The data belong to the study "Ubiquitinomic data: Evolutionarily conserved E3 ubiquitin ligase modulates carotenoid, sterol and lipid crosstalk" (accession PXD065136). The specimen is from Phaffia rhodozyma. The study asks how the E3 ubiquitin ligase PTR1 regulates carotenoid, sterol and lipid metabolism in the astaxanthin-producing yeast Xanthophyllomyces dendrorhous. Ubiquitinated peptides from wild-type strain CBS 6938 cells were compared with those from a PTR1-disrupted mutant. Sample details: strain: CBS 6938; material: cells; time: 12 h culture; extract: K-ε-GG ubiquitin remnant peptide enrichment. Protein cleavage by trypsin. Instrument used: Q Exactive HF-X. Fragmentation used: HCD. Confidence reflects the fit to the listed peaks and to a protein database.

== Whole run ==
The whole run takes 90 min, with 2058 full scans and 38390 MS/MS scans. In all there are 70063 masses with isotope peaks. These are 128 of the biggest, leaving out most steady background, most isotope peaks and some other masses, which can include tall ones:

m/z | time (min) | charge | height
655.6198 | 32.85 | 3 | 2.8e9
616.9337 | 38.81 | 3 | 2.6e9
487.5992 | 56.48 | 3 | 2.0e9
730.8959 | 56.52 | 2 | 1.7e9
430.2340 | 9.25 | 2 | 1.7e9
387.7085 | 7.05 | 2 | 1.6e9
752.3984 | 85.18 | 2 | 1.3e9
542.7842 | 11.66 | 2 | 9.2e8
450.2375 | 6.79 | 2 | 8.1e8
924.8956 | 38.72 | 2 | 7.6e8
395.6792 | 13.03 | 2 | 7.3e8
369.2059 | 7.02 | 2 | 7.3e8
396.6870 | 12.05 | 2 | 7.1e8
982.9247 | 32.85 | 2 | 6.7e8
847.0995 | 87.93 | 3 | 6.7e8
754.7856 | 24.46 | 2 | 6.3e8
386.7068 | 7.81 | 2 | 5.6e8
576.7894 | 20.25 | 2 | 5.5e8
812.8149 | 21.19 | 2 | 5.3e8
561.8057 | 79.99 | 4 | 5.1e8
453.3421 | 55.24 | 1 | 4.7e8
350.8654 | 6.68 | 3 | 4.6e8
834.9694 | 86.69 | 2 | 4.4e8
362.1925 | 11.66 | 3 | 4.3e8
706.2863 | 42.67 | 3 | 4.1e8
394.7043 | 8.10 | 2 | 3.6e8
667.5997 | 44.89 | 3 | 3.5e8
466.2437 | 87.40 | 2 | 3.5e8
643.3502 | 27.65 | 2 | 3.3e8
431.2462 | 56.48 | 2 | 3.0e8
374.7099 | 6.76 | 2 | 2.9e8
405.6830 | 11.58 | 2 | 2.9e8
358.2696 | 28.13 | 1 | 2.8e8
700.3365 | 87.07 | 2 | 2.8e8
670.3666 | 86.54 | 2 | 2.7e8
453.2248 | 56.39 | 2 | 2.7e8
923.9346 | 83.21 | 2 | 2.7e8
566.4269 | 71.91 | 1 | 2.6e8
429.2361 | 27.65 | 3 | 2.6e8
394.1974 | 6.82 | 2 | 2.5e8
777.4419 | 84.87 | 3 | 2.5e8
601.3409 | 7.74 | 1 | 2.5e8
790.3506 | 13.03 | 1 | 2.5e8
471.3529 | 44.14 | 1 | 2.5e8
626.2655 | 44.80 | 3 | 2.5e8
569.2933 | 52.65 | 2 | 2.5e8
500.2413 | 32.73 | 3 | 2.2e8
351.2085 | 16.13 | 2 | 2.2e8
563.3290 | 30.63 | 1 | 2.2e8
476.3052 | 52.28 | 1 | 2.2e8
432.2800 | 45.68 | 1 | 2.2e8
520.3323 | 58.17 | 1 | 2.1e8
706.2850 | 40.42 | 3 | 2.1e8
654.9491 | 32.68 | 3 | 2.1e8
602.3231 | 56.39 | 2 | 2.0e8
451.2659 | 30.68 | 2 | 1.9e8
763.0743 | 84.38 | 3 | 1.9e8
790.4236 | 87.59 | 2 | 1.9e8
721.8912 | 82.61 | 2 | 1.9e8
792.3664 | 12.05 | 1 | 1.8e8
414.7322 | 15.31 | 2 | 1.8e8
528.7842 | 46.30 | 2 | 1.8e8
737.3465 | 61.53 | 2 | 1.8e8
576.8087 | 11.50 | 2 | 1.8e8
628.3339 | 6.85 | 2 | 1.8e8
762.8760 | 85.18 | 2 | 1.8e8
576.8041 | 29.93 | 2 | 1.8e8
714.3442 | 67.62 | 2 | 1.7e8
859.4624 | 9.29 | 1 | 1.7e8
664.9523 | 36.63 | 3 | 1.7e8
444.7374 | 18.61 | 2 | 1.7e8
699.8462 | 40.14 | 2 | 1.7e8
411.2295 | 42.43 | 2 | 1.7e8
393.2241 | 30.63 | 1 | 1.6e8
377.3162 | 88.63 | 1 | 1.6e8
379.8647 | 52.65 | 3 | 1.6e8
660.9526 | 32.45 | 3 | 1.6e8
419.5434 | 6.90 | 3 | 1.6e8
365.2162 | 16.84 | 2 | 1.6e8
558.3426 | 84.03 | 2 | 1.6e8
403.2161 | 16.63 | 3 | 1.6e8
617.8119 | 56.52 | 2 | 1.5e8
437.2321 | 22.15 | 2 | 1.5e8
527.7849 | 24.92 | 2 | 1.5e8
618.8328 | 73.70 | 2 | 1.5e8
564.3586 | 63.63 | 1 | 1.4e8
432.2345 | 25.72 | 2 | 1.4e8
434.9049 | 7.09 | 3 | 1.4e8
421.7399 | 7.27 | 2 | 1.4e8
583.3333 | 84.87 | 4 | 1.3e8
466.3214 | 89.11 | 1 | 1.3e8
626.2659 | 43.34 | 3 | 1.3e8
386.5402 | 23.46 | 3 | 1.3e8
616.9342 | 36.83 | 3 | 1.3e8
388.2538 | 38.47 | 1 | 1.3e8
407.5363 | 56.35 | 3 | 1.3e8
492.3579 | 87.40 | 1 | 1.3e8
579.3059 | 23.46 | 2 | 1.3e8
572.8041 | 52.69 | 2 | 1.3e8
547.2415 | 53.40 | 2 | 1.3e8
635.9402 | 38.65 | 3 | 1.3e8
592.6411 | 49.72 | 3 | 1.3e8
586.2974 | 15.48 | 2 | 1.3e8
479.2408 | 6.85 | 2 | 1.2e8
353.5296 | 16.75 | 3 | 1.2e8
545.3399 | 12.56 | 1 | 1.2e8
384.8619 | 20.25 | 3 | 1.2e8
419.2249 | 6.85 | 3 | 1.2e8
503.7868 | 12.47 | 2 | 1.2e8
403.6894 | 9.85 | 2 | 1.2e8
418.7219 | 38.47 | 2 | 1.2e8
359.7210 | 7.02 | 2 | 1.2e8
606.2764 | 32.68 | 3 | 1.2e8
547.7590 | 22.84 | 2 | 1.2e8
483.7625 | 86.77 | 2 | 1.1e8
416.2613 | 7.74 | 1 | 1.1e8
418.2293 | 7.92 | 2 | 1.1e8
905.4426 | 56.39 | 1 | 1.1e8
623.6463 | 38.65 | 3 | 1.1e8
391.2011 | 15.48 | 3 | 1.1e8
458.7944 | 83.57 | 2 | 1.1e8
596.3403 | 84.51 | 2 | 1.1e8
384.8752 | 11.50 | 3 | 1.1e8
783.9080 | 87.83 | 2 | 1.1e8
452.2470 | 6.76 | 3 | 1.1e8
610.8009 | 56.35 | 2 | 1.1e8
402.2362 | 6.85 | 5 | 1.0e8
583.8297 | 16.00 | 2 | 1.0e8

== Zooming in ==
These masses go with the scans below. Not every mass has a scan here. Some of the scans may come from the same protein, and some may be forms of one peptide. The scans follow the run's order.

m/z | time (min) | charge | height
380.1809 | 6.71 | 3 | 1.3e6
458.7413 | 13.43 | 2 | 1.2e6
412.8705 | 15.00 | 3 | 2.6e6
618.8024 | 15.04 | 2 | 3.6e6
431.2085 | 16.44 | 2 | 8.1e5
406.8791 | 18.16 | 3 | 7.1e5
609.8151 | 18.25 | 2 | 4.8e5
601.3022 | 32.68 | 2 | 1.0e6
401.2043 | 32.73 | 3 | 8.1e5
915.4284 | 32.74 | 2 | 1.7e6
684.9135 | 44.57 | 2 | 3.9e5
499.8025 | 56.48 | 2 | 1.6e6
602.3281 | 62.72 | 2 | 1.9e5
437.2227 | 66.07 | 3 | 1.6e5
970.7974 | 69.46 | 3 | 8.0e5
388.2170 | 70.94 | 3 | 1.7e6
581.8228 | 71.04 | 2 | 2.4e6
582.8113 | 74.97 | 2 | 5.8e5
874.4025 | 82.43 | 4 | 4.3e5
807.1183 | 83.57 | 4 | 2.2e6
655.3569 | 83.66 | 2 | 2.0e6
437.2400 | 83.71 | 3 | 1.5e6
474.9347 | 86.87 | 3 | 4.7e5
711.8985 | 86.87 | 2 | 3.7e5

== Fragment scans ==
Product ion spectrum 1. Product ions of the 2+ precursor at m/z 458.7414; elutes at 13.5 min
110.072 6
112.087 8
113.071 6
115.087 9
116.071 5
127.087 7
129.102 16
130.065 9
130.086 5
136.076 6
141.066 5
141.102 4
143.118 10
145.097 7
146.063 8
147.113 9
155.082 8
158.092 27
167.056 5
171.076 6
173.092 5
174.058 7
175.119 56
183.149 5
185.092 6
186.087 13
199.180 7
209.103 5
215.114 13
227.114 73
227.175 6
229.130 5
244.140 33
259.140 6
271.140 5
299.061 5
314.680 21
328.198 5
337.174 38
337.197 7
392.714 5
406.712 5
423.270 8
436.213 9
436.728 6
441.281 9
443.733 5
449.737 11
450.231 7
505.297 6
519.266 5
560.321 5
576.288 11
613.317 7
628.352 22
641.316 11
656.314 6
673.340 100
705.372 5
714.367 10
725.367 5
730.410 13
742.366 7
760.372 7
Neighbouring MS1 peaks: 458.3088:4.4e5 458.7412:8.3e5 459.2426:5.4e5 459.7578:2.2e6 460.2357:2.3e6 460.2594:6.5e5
Assigned peaks: 175.119: y1; 519.266: y4; 576.288: y5; 673.340: y6; 337.174: y6^2+; 244.140: b2; 641.316: b6; 742.366: b7; 158.092: y1-NH3; 259.140: y2-NH3; 656.314: y6-NH3; 406.712: y7-NH3^2+; 227.114: b2-NH3; 613.317: a6; 714.367: a7; 449.737: parent-H2O^2+; 450.231: parent-NH3^2+; 127.087: int(PG-CO); 155.082: int(PG); 112.087: imm R-NH3
Peptide call: SRPGGWTR
Assignment confidence: 0.99
Lower-ranked matches: none in contention

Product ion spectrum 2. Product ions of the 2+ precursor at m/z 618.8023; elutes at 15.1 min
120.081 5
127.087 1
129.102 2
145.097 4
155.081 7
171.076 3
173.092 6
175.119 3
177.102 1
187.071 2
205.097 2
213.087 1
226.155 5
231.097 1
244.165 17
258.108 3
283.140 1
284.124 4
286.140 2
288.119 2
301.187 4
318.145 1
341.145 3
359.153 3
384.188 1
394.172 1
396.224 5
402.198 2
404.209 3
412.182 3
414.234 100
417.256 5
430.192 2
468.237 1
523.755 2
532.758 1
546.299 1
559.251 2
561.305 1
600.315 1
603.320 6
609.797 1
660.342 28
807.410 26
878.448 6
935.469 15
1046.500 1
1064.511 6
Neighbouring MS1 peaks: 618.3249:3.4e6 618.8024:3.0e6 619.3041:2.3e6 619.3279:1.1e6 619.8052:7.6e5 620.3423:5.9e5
Assigned peaks: 175.119: y1; 417.256: y2; 546.299: y3; 603.320: y4; 660.342: y5; 807.410: y6; 404.209: y6^2+; 878.448: y7; 935.469: y8; 468.237: y8^2+; 1064.511: y9; 532.758: y9^2+; 173.092: b2; 359.153: b4; 430.192: b5; 1046.500: y9-H2O; 523.755: y9-H2O^2+; 155.081: b2-H2O; 284.124: b3-H2O; 341.145: b4-H2O; 412.182: b5-H2O; 559.251: b6-H2O; 145.097: a2; 402.198: a5; 609.797: parent-H2O^2+; 177.102: int(FG-CO); 187.071: int(EG); 205.097: int(FG); 213.087: int(TE-H2O); 231.097: int(TE); 258.108: int(EGA); 288.119: int(TEG); 120.081: imm F
Peptide call: ATEGAFGGEK(+114.04)R
Assignment confidence: 0.99
Lower-ranked matches: none in contention

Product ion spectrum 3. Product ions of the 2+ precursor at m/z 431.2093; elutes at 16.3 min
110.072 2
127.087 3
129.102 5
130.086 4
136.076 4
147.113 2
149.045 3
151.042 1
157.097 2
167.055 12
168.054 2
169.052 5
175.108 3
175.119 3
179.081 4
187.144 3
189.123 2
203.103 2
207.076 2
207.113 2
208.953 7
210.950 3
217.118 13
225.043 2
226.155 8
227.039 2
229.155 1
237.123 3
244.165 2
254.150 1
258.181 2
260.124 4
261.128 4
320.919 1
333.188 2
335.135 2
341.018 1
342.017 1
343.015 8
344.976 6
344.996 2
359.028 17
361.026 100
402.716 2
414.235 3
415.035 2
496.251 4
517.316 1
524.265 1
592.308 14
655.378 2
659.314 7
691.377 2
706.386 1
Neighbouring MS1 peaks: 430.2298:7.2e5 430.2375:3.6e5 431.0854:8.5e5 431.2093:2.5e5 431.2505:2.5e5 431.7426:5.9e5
Assigned peaks: 175.119: y1; 333.188: y3; 496.251: y4; 659.314: y5; 203.103: b2; 175.108: a2; 136.076: imm Y
Peptide call: TTYYASR
Assignment confidence: 0.90
Lower-ranked matches: none in contention

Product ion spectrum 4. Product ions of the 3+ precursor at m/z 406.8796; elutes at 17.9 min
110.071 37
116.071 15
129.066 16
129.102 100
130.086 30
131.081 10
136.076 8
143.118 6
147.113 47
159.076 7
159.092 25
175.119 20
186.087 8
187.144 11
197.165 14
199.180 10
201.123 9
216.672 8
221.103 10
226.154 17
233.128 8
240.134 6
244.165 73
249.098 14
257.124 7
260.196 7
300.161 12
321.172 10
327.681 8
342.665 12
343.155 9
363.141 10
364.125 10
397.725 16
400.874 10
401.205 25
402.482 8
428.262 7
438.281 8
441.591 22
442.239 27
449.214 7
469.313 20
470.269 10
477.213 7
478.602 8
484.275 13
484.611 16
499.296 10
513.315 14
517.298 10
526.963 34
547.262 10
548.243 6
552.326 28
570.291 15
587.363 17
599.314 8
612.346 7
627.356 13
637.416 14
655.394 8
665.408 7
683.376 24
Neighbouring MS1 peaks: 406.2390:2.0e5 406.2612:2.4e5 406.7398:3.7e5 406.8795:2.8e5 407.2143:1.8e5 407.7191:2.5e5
Assigned peaks: 147.113: y1; 517.298: y4; 327.681: y5^2+; 129.102: y1-H2O; 130.086: y1-NH3; 499.296: y4-H2O; 249.098: b2-NH3; 363.141: b3-H2O; 364.125: b3-NH3; 477.213: b4-NH3; 547.262: b5-H2O; 548.243: b5-NH3; 342.665: b6-H2O^2+; 343.155: b6-NH3^2+; 400.874: parent-H2O^3+; 401.205: parent-NH3^3+; 110.071: imm H
Peptide call: QHDIAHELQK
Assignment confidence: 0.90
Lower-ranked matches: none in contention

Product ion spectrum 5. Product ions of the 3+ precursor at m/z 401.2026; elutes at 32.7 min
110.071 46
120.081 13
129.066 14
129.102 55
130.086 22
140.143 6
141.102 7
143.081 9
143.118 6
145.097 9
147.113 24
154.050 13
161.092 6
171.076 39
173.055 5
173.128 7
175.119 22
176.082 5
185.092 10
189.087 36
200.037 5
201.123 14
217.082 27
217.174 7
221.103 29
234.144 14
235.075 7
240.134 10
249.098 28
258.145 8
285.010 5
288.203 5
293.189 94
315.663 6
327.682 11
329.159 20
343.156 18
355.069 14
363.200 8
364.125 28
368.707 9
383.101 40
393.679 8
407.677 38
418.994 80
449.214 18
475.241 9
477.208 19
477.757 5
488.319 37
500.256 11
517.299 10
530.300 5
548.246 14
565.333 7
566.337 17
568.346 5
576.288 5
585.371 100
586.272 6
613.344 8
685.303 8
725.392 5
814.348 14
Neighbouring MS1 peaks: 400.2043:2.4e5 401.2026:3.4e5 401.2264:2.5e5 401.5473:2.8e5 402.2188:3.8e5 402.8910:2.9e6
Compared with scan 4, this peptide measures about 17.03 Da lighter. Recurring here: that scan's y1, y4 and y5^2+.
Assigned peaks: 147.113: y1; 517.299: y4; 327.682: y5^2+; 725.392: y6; 363.200: y6^2+; 249.098: b2; 364.125: b3; 477.208: b4; 548.246: b5; 685.303: b6; 343.156: b6^2+; 814.348: b7; 407.677: b7^2+; 129.102: y1-H2O; 130.086: y1-NH3; 258.145: y2-NH3; 221.103: a2; 449.214: a4; 110.071: imm H
Peptide call: (-17.03)-QHDIAHELQK
Assignment confidence: 0.99
Lower-ranked matches: none in contention

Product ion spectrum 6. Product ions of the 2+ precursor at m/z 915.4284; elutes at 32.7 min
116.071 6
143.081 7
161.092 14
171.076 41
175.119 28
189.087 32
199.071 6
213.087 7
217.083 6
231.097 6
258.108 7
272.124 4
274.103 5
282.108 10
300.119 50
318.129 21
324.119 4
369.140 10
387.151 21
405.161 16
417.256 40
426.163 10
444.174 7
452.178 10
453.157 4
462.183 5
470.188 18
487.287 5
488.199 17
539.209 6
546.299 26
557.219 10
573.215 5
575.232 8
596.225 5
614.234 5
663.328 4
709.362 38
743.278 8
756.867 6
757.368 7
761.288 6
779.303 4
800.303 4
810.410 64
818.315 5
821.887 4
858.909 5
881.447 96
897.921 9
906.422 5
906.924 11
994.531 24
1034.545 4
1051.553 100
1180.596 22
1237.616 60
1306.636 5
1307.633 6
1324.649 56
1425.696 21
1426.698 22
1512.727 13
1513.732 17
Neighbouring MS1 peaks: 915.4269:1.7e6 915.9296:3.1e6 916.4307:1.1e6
Assigned peaks: 175.119: y1; 417.256: y2; 546.299: y3; 709.362: y4; 810.410: y5; 881.447: y6; 994.531: y7; 1051.553: y8; 1180.596: y9; 1237.616: y10; 1324.649: y11; 1425.696: y12; 1512.727: y13; 756.867: y13^2+; 189.087: b2; 318.129: b3; 405.161: b4; 779.303: b8; 1306.636: y11-H2O; 1307.633: y11-NH3; 171.076: b2-H2O; 300.119: b3-H2O; 387.151: b4-H2O; 488.199: b5-H2O; 575.232: b6-H2O; 761.288: b8-H2O; 818.315: b9-H2O; 161.092: a2; 906.422: parent-H2O^2+; 199.071: int(ES-H2O); 213.087: int(TE-H2O); 217.083: int(ES); 231.097: int(TE); 274.103: int(SGE); 757.368: y13^2+ 13C; 1426.698: y12 13C; 1513.732: y13 13C
Peptide call: STESTSGEGLATYEK(+114.04)R
Assignment confidence: 0.99
Lower-ranked matches: none in contention

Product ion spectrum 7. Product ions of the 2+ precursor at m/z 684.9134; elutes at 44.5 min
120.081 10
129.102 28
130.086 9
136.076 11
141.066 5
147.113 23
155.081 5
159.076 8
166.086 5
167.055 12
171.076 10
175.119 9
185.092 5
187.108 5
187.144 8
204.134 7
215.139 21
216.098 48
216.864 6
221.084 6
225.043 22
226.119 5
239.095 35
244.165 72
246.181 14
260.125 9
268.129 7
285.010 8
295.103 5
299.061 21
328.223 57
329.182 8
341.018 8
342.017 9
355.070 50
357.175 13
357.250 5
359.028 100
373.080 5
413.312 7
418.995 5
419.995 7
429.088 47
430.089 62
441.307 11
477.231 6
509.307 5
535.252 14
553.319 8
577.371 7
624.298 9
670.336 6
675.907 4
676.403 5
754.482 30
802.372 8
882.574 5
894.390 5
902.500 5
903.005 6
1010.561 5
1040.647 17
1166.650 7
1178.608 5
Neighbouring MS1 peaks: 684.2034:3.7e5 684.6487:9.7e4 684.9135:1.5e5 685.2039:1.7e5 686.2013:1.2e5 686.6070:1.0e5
Assigned peaks: 147.113: y1; 246.181: y2; 754.482: y7; 882.574: y8; 1040.647: y10; 577.371: y11^2+; 216.098: b2; 329.182: b3; 1010.561: b10; 129.102: y1-H2O; 130.086: y1-NH3; 553.319: b11-H2O^2+; 675.907: parent-H2O^2+; 676.403: parent-NH3^2+
Peptide call: TNIGTKPGQLLVK
Assignment confidence: 0.99
Lower-ranked matches: none in contention

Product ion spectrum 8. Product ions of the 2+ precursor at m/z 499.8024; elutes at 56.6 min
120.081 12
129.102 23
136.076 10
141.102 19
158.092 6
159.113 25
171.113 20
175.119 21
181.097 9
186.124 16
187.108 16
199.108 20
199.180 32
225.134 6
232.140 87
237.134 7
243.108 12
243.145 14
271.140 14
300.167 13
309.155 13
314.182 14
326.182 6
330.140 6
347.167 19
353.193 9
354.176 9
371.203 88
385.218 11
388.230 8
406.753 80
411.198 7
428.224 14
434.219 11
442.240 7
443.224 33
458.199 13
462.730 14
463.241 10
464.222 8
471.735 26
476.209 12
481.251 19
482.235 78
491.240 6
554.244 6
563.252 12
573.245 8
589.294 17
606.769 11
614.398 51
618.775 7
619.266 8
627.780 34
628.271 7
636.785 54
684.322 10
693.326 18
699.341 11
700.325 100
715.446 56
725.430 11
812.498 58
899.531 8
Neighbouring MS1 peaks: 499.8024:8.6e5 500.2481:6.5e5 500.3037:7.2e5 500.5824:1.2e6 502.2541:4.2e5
Assigned peaks: 175.119: y1; 614.398: y5; 715.446: y6; 812.498: y7; 406.753: y7^2+; 899.531: y8; 187.108: b2; 158.092: y1-NH3; 159.113: a2
Peptide call: VSPTINVLR
Assignment confidence: 0.99
Lower-ranked matches: none in contention

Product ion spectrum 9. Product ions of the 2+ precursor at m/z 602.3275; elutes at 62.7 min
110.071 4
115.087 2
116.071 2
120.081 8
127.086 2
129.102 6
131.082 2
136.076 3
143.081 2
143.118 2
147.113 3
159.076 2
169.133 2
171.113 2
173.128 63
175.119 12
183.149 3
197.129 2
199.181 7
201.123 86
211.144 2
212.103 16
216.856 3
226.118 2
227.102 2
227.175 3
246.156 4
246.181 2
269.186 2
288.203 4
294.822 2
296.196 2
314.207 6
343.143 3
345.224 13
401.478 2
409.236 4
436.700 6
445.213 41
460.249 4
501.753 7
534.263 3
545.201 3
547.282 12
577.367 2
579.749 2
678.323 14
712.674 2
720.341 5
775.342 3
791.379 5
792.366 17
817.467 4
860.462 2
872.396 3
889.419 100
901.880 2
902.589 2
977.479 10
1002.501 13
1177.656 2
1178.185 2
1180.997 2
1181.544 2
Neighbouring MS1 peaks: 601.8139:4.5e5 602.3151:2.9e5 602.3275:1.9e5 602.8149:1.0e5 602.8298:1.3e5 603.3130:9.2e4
Assigned peaks: 175.119: y1; 246.156: y2; 534.263: y5; 720.341: y6; 791.379: y7; 977.479: y9; 227.175: b2; 314.207: b3; 296.196: b3-H2O; 199.181: a2
Peptide call: IISVAWSSNAR
Assignment confidence: 0.90
Lower-ranked matches: none in contention
Likely co-fragmented peptide: TVIPNMSDVAR, 2+, precursor 601.81. Ions: 201.123: b2; 345.224: y3; 460.249: y4; 547.282: y5; 678.323: y6; 792.366: y7; 889.419: y8; 1002.501: y9

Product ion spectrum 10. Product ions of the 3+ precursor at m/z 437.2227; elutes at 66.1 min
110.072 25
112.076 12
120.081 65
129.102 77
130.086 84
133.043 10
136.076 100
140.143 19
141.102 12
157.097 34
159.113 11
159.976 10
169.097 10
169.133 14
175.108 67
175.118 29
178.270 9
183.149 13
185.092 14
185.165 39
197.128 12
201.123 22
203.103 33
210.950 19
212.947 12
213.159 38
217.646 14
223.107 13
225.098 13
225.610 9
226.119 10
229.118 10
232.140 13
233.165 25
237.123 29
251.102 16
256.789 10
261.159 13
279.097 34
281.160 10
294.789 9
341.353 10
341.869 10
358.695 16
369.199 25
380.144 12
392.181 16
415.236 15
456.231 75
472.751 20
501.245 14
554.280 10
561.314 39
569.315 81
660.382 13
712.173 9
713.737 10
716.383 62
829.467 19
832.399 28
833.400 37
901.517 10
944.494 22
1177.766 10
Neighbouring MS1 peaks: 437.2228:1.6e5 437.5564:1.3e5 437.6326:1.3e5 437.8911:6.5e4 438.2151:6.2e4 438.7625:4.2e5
Assigned peaks: 175.118: y1; 232.140: y2; 369.199: y3; 456.231: y4; 569.315: y5; 716.383: y6; 358.695: y6^2+; 829.467: y7; 415.236: y7^2+; 944.494: y8; 472.751: y8^2+; 554.280: y9^2+; 203.103: b2; 185.092: b2-H2O; 175.108: a2; 201.123: int(LS); 225.098: int(SH); 229.118: int(DL); 233.165: int(LF-CO); 251.102: int(YD-CO); 261.159: int(LF); 279.097: int(YD); 380.144: int(TYD); 392.181: int(YDL); 110.072: imm H; 120.081: imm F; 136.076: imm Y
Peptide call: TTYDLFLSHGR
Assignment confidence: 0.99
Lower-ranked matches: none in contention

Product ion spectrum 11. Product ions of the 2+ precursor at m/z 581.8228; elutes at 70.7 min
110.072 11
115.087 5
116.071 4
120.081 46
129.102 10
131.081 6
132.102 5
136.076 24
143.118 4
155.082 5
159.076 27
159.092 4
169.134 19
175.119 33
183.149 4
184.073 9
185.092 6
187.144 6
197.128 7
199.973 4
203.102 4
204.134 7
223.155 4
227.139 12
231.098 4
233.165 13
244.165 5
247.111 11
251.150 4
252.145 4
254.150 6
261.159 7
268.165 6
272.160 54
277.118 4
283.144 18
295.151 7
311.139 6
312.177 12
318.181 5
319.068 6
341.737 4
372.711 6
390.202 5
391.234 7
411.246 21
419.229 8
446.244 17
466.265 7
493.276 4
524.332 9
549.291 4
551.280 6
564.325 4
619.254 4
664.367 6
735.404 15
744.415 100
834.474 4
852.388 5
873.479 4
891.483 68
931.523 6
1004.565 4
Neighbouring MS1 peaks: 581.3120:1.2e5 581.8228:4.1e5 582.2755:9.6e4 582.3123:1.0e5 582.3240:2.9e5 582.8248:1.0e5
Assigned peaks: 175.119: y1; 312.177: y2; 411.246: y3; 524.332: y4; 744.415: y6; 372.711: y6^2+; 891.483: y7; 446.244: y7^2+; 1004.565: y8; 159.076: b2; 272.160: b3; 419.229: b4; 295.151: y2-NH3; 564.325: y5-NH3; 254.150: b3-H2O; 131.081: a2; 244.165: a3; 391.234: a4; 233.165: int(LF-CO); 261.159: int(LF); 283.144: int(FY-CO); 311.139: int(FY); 318.181: int(GLF); 110.072: imm H; 120.081: imm F; 136.076: imm Y
Peptide call: TGLFYGIVHR
Assignment confidence: 0.99
Lower-ranked matches: none in contention

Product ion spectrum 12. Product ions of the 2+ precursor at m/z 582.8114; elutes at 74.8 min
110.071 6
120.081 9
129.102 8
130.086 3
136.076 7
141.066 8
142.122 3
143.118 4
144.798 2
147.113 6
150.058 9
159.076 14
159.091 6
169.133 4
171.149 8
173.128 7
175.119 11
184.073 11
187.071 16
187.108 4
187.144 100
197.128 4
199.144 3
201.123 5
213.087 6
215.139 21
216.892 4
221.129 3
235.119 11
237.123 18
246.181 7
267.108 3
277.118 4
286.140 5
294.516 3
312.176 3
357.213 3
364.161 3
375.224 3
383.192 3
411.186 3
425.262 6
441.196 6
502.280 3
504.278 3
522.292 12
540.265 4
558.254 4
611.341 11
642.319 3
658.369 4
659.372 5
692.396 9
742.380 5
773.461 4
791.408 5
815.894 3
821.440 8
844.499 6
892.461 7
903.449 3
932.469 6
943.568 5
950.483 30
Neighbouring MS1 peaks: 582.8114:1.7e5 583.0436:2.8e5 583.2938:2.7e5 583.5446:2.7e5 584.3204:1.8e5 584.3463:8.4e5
Assigned peaks: 175.119: y1; 821.440: y5; 950.483: y6; 215.139: b2; 932.469: y6-H2O; 197.128: b2-H2O; 187.144: a2; 120.081: imm F; 159.091: imm W
Peptide call: TIEK(+114.04)AFWR
Assignment confidence: 0.30
Lower-ranked matches: other 0.70

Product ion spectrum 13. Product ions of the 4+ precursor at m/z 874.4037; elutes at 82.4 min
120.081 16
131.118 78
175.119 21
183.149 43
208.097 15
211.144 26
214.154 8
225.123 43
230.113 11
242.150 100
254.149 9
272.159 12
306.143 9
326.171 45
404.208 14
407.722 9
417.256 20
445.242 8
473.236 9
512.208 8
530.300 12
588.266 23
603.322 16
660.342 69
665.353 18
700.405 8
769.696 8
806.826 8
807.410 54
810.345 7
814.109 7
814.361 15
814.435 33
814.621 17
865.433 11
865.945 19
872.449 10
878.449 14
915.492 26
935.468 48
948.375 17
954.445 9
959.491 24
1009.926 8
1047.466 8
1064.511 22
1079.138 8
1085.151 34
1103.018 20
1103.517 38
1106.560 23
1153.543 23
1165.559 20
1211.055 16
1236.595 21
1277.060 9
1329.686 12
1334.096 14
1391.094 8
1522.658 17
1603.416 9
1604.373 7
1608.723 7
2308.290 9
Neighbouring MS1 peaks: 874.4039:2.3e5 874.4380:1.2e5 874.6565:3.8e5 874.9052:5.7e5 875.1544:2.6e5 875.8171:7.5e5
Against scan 2, the neutral mass is about 2258.00 Da heavier. The peaks in common include that scan's y2, y4, y5, y6, y6^2+, y7, y8 and y9.
Assigned peaks: 175.119: y1; 417.256: y2; 603.322: y4; 660.342: y5; 807.410: y6; 404.208: y6^2+; 878.449: y7; 935.468: y8; 1064.511: y9; 1165.559: y10; 1236.595: y11; 954.445: y15^2+; 1103.018: y18^2+; 1153.543: y19^2+; 1211.055: y20^2+; 1085.151: y27^3+; 242.150: b2; 225.123: b2-NH3; 214.154: a2; 183.149: int(PL-CO); 211.144: int(PL); 326.171: int(PLD); 473.236: int(PLDF); 588.266: int(PLDFD); 120.081: imm F; 1103.517: y18^2+ 13C
Peptide call: LQPLDFDNMDTPAEHEYK(+114.04)ATEGAFGGEK(+114.04)R
Assignment confidence: 0.85
Lower-ranked matches: other 0.15

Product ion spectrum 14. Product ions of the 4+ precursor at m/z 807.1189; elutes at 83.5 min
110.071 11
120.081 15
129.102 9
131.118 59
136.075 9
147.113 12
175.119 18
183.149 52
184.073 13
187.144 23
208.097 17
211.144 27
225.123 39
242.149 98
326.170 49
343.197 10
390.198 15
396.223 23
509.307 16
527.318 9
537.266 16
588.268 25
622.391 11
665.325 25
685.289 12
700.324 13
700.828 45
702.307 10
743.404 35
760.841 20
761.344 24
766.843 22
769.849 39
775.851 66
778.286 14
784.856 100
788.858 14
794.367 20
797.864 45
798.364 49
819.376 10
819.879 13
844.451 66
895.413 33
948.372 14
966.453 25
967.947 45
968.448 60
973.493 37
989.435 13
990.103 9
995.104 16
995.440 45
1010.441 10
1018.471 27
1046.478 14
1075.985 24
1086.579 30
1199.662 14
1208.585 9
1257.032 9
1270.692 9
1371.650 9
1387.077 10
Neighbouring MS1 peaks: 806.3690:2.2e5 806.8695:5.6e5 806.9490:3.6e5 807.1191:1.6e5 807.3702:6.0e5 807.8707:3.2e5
Assigned peaks: 147.113: y1; 390.198: y4; 537.266: y5; 665.325: y7; 794.367: y8; 895.413: y9; 966.453: y10; 1208.585: y11; 1371.650: y12; 819.376: y14^2+; 967.947: y17^2+; 1018.471: y18^2+; 1075.985: y19^2+; 761.344: y20^3+; 1387.077: y24^2+; 995.104: y26^3+; 242.149: b2; 129.102: y1-H2O; 225.123: b2-NH3; 326.170: int(PLD); 588.268: int(PLDFD); 702.307: int(PLDFDN); 110.071: imm H; 120.081: imm F; 136.075: imm Y; 819.879: y14^2+ 13C; 968.448: y17^2+ 13C; 995.440: y26^3+ 13C
Peptide call: LQPLDFDNMDTPAEHEYK(+114.04)ATEGAFGGEK via the M+1 peak
Assignment confidence: 0.99
Lower-ranked matches: none in contention

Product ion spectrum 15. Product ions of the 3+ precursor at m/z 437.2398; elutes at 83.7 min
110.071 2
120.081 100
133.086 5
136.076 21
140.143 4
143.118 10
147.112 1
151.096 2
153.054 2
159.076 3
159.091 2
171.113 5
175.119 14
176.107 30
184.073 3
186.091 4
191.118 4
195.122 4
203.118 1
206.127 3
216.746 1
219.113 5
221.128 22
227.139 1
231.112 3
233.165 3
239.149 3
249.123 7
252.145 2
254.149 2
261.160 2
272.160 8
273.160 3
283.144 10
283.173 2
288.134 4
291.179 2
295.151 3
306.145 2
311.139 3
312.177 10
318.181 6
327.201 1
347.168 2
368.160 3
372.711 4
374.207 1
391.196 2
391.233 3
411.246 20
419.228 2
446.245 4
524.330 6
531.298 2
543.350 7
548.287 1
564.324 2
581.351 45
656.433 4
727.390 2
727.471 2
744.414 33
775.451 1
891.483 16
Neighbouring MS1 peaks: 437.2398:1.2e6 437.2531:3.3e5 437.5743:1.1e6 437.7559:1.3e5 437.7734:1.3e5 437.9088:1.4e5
Relative to scan 11, this peptide measures about 147.07 Da heavier. Recurring here: scan 11's y1, y2, y3, y4, y6, y6^2+, y7 and y7^2+. Moved by the same mass: that scan's b2 to 306.145 (b3 here), b3 to 419.228 (b4 here).
Assigned peaks: 175.119: y1; 312.177: y2; 411.246: y3; 206.127: y3^2+; 524.330: y4; 581.351: y5; 291.179: y5^2+; 744.414: y6; 372.711: y6^2+; 891.483: y7; 446.245: y7^2+; 531.298: y9^2+; 249.123: b2; 306.145: b3; 419.228: b4; 295.151: y2-NH3; 564.324: y5-NH3; 727.390: y6-NH3; 231.112: b2-H2O; 288.134: b3-H2O; 548.287: b5-H2O; 221.128: a2; 391.233: a4; 143.118: int(GL-CO); 159.076: int(TG); 171.113: int(GL); 233.165: int(LF-CO); 254.149: int(TGL-H2O); 261.160: int(LF); 272.160: int(TGL); 283.144: int(FY-CO); 311.139: int(FY); 318.181: int(GLF); 368.160: int(FYG); 110.071: imm H; 120.081: imm F; 136.076: imm Y
Peptide call: FTGLFYGIVHR
Assignment confidence: 0.99
Lower-ranked matches: none in contention

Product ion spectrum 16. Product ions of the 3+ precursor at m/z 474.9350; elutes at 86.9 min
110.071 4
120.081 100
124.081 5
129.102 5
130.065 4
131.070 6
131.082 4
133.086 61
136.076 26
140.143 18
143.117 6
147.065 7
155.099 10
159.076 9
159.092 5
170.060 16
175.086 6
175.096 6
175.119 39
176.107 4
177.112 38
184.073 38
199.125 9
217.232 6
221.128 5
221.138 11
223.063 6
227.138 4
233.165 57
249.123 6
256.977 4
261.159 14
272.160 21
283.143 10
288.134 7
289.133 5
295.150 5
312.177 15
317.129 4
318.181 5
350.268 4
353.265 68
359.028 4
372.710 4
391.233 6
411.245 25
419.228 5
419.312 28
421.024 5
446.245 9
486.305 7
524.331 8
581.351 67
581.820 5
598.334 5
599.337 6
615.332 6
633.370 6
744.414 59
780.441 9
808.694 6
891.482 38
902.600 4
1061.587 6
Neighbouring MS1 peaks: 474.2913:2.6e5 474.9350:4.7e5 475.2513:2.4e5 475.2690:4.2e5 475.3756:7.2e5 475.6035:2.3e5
Against scan 15, this peptide measures about 113.09 Da heavier. Recurring here: that scan's y2, y3, y4, y5, y6, y6^2+, y7 and y7^2+. Moved by the same mass: scan 15's b3 to 419.228 (b4 here).
Assigned peaks: 175.119: y1; 312.177: y2; 411.245: y3; 524.331: y4; 581.351: y5; 744.414: y6; 372.710: y6^2+; 891.482: y7; 446.245: y7^2+; 1061.587: y9; 581.820: y10^2+; 261.159: b2; 419.228: b4; 295.150: y2-NH3; 233.165: a2; 391.233: a4; 131.082: int(TG-CO); 159.076: int(TG); 221.128: int(FT-CO); 249.123: int(FT); 272.160: int(TGL); 318.181: int(GLF); 110.071: imm H; 120.081: imm F; 136.076: imm Y
Peptide call: LFTGLFYGIVHR
Assignment confidence: 0.99
Lower-ranked matches: none in contention

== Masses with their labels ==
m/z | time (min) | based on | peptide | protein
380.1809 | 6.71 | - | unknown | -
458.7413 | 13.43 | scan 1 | SRPGGWTR | Uncharacterized conserved protein (A0A0F7SSX2)
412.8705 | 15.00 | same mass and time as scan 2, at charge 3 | ATEGAFGGEK(+114.04)R | CTX-RELATED TYPE I TRANSMEMBRANE PROTEIN (A0A0F7SG80)
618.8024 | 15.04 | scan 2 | ATEGAFGGEK(+114.04)R | CTX-RELATED TYPE I TRANSMEMBRANE PROTEIN (A0A0F7SG80)
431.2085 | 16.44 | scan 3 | TTYYASR | Endoplasmic reticulum protein EP58, contains filamin rod domain and KDEL motif (A0A0F7SNH3)
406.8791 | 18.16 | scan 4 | QHDIAHELQK | ATP synthase F(0) complex subunit e, mitochondrial (A0A0F7SNT5)
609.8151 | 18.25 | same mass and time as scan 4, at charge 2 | QHDIAHELQK | ATP synthase F(0) complex subunit e, mitochondrial (A0A0F7SNT5)
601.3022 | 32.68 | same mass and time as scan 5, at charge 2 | (-17.03)-QHDIAHELQK | ATP synthase F(0) complex subunit e, mitochondrial (A0A0F7SNT5)
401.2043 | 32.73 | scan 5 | (-17.03)-QHDIAHELQK | ATP synthase F(0) complex subunit e, mitochondrial (A0A0F7SNT5)
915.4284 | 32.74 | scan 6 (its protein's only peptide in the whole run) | STESTSGEGLATYEK(+114.04)R | ferric-chelate reductase (NADPH) (A0A0F7SRY1) (rests on one peptide)
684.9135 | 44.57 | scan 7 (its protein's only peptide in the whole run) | TNIGTKPGQLLVK | Uncharacterized protein (A0A0F7SJA4) (rests on one peptide)
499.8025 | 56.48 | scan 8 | VSPTINVLR | ATP synthase F(0) complex subunit e, mitochondrial (A0A0F7SNT5)
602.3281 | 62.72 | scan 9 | IISVAWSSNAR | Vacuolar sorting protein PEP3/VPS18 (A0A0F7SVY6)
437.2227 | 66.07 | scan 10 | TTYDLFLSHGR | Vacuolar sorting protein PEP3/VPS18 (A0A0F7SVY6)
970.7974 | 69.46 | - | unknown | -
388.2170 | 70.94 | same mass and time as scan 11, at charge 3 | TGLFYGIVHR | ATP synthase F(0) complex subunit e, mitochondrial (A0A0F7SNT5)
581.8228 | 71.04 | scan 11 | TGLFYGIVHR | ATP synthase F(0) complex subunit e, mitochondrial (A0A0F7SNT5)
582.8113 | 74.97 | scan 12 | TIEK(+114.04)AFWR (only a guess) | Endoplasmic reticulum protein EP58, contains filamin rod domain and KDEL motif (A0A0F7SNH3), if the peptide is right
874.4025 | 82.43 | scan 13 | LQPLDFDNMDTPAEHEYK(+114.04)ATEGAFGGEK(+114.04)R | CTX-RELATED TYPE I TRANSMEMBRANE PROTEIN (A0A0F7SG80)
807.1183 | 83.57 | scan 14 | LQPLDFDNMDTPAEHEYK(+114.04)ATEGAFGGEK via the M+1 peak | CTX-RELATED TYPE I TRANSMEMBRANE PROTEIN (A0A0F7SG80)
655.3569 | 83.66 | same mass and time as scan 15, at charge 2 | FTGLFYGIVHR | ATP synthase F(0) complex subunit e, mitochondrial (A0A0F7SNT5)
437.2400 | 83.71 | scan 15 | FTGLFYGIVHR | ATP synthase F(0) complex subunit e, mitochondrial (A0A0F7SNT5)
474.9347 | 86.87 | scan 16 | LFTGLFYGIVHR | ATP synthase F(0) complex subunit e, mitochondrial (A0A0F7SNT5)
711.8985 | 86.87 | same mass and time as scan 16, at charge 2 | LFTGLFYGIVHR | ATP synthase F(0) complex subunit e, mitochondrial (A0A0F7SNT5)

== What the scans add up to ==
- Scans 2, 13 and 14: 3 peptides of CTX-RELATED TYPE I TRANSMEMBRANE PROTEIN (A0A0F7SG80, Phaffia rhodozyma). These scans cover residues 277-305 of its 468 residues.
- Scans 4, 5, 8, 11, 15 and 16: 5 peptides of ATP synthase F(0) complex subunit e, mitochondrial (A0A0F7SNT5, Phaffia rhodozyma). These scans cover residues 2-10, 14-25 and 31-40 of its 95 residues.
- Scans 9 and 10: 2 peptides of Vacuolar sorting protein PEP3/VPS18 (A0A0F7SVY6, Phaffia rhodozyma). These scans cover residues 209-219 and 628-638 of its 1138 residues.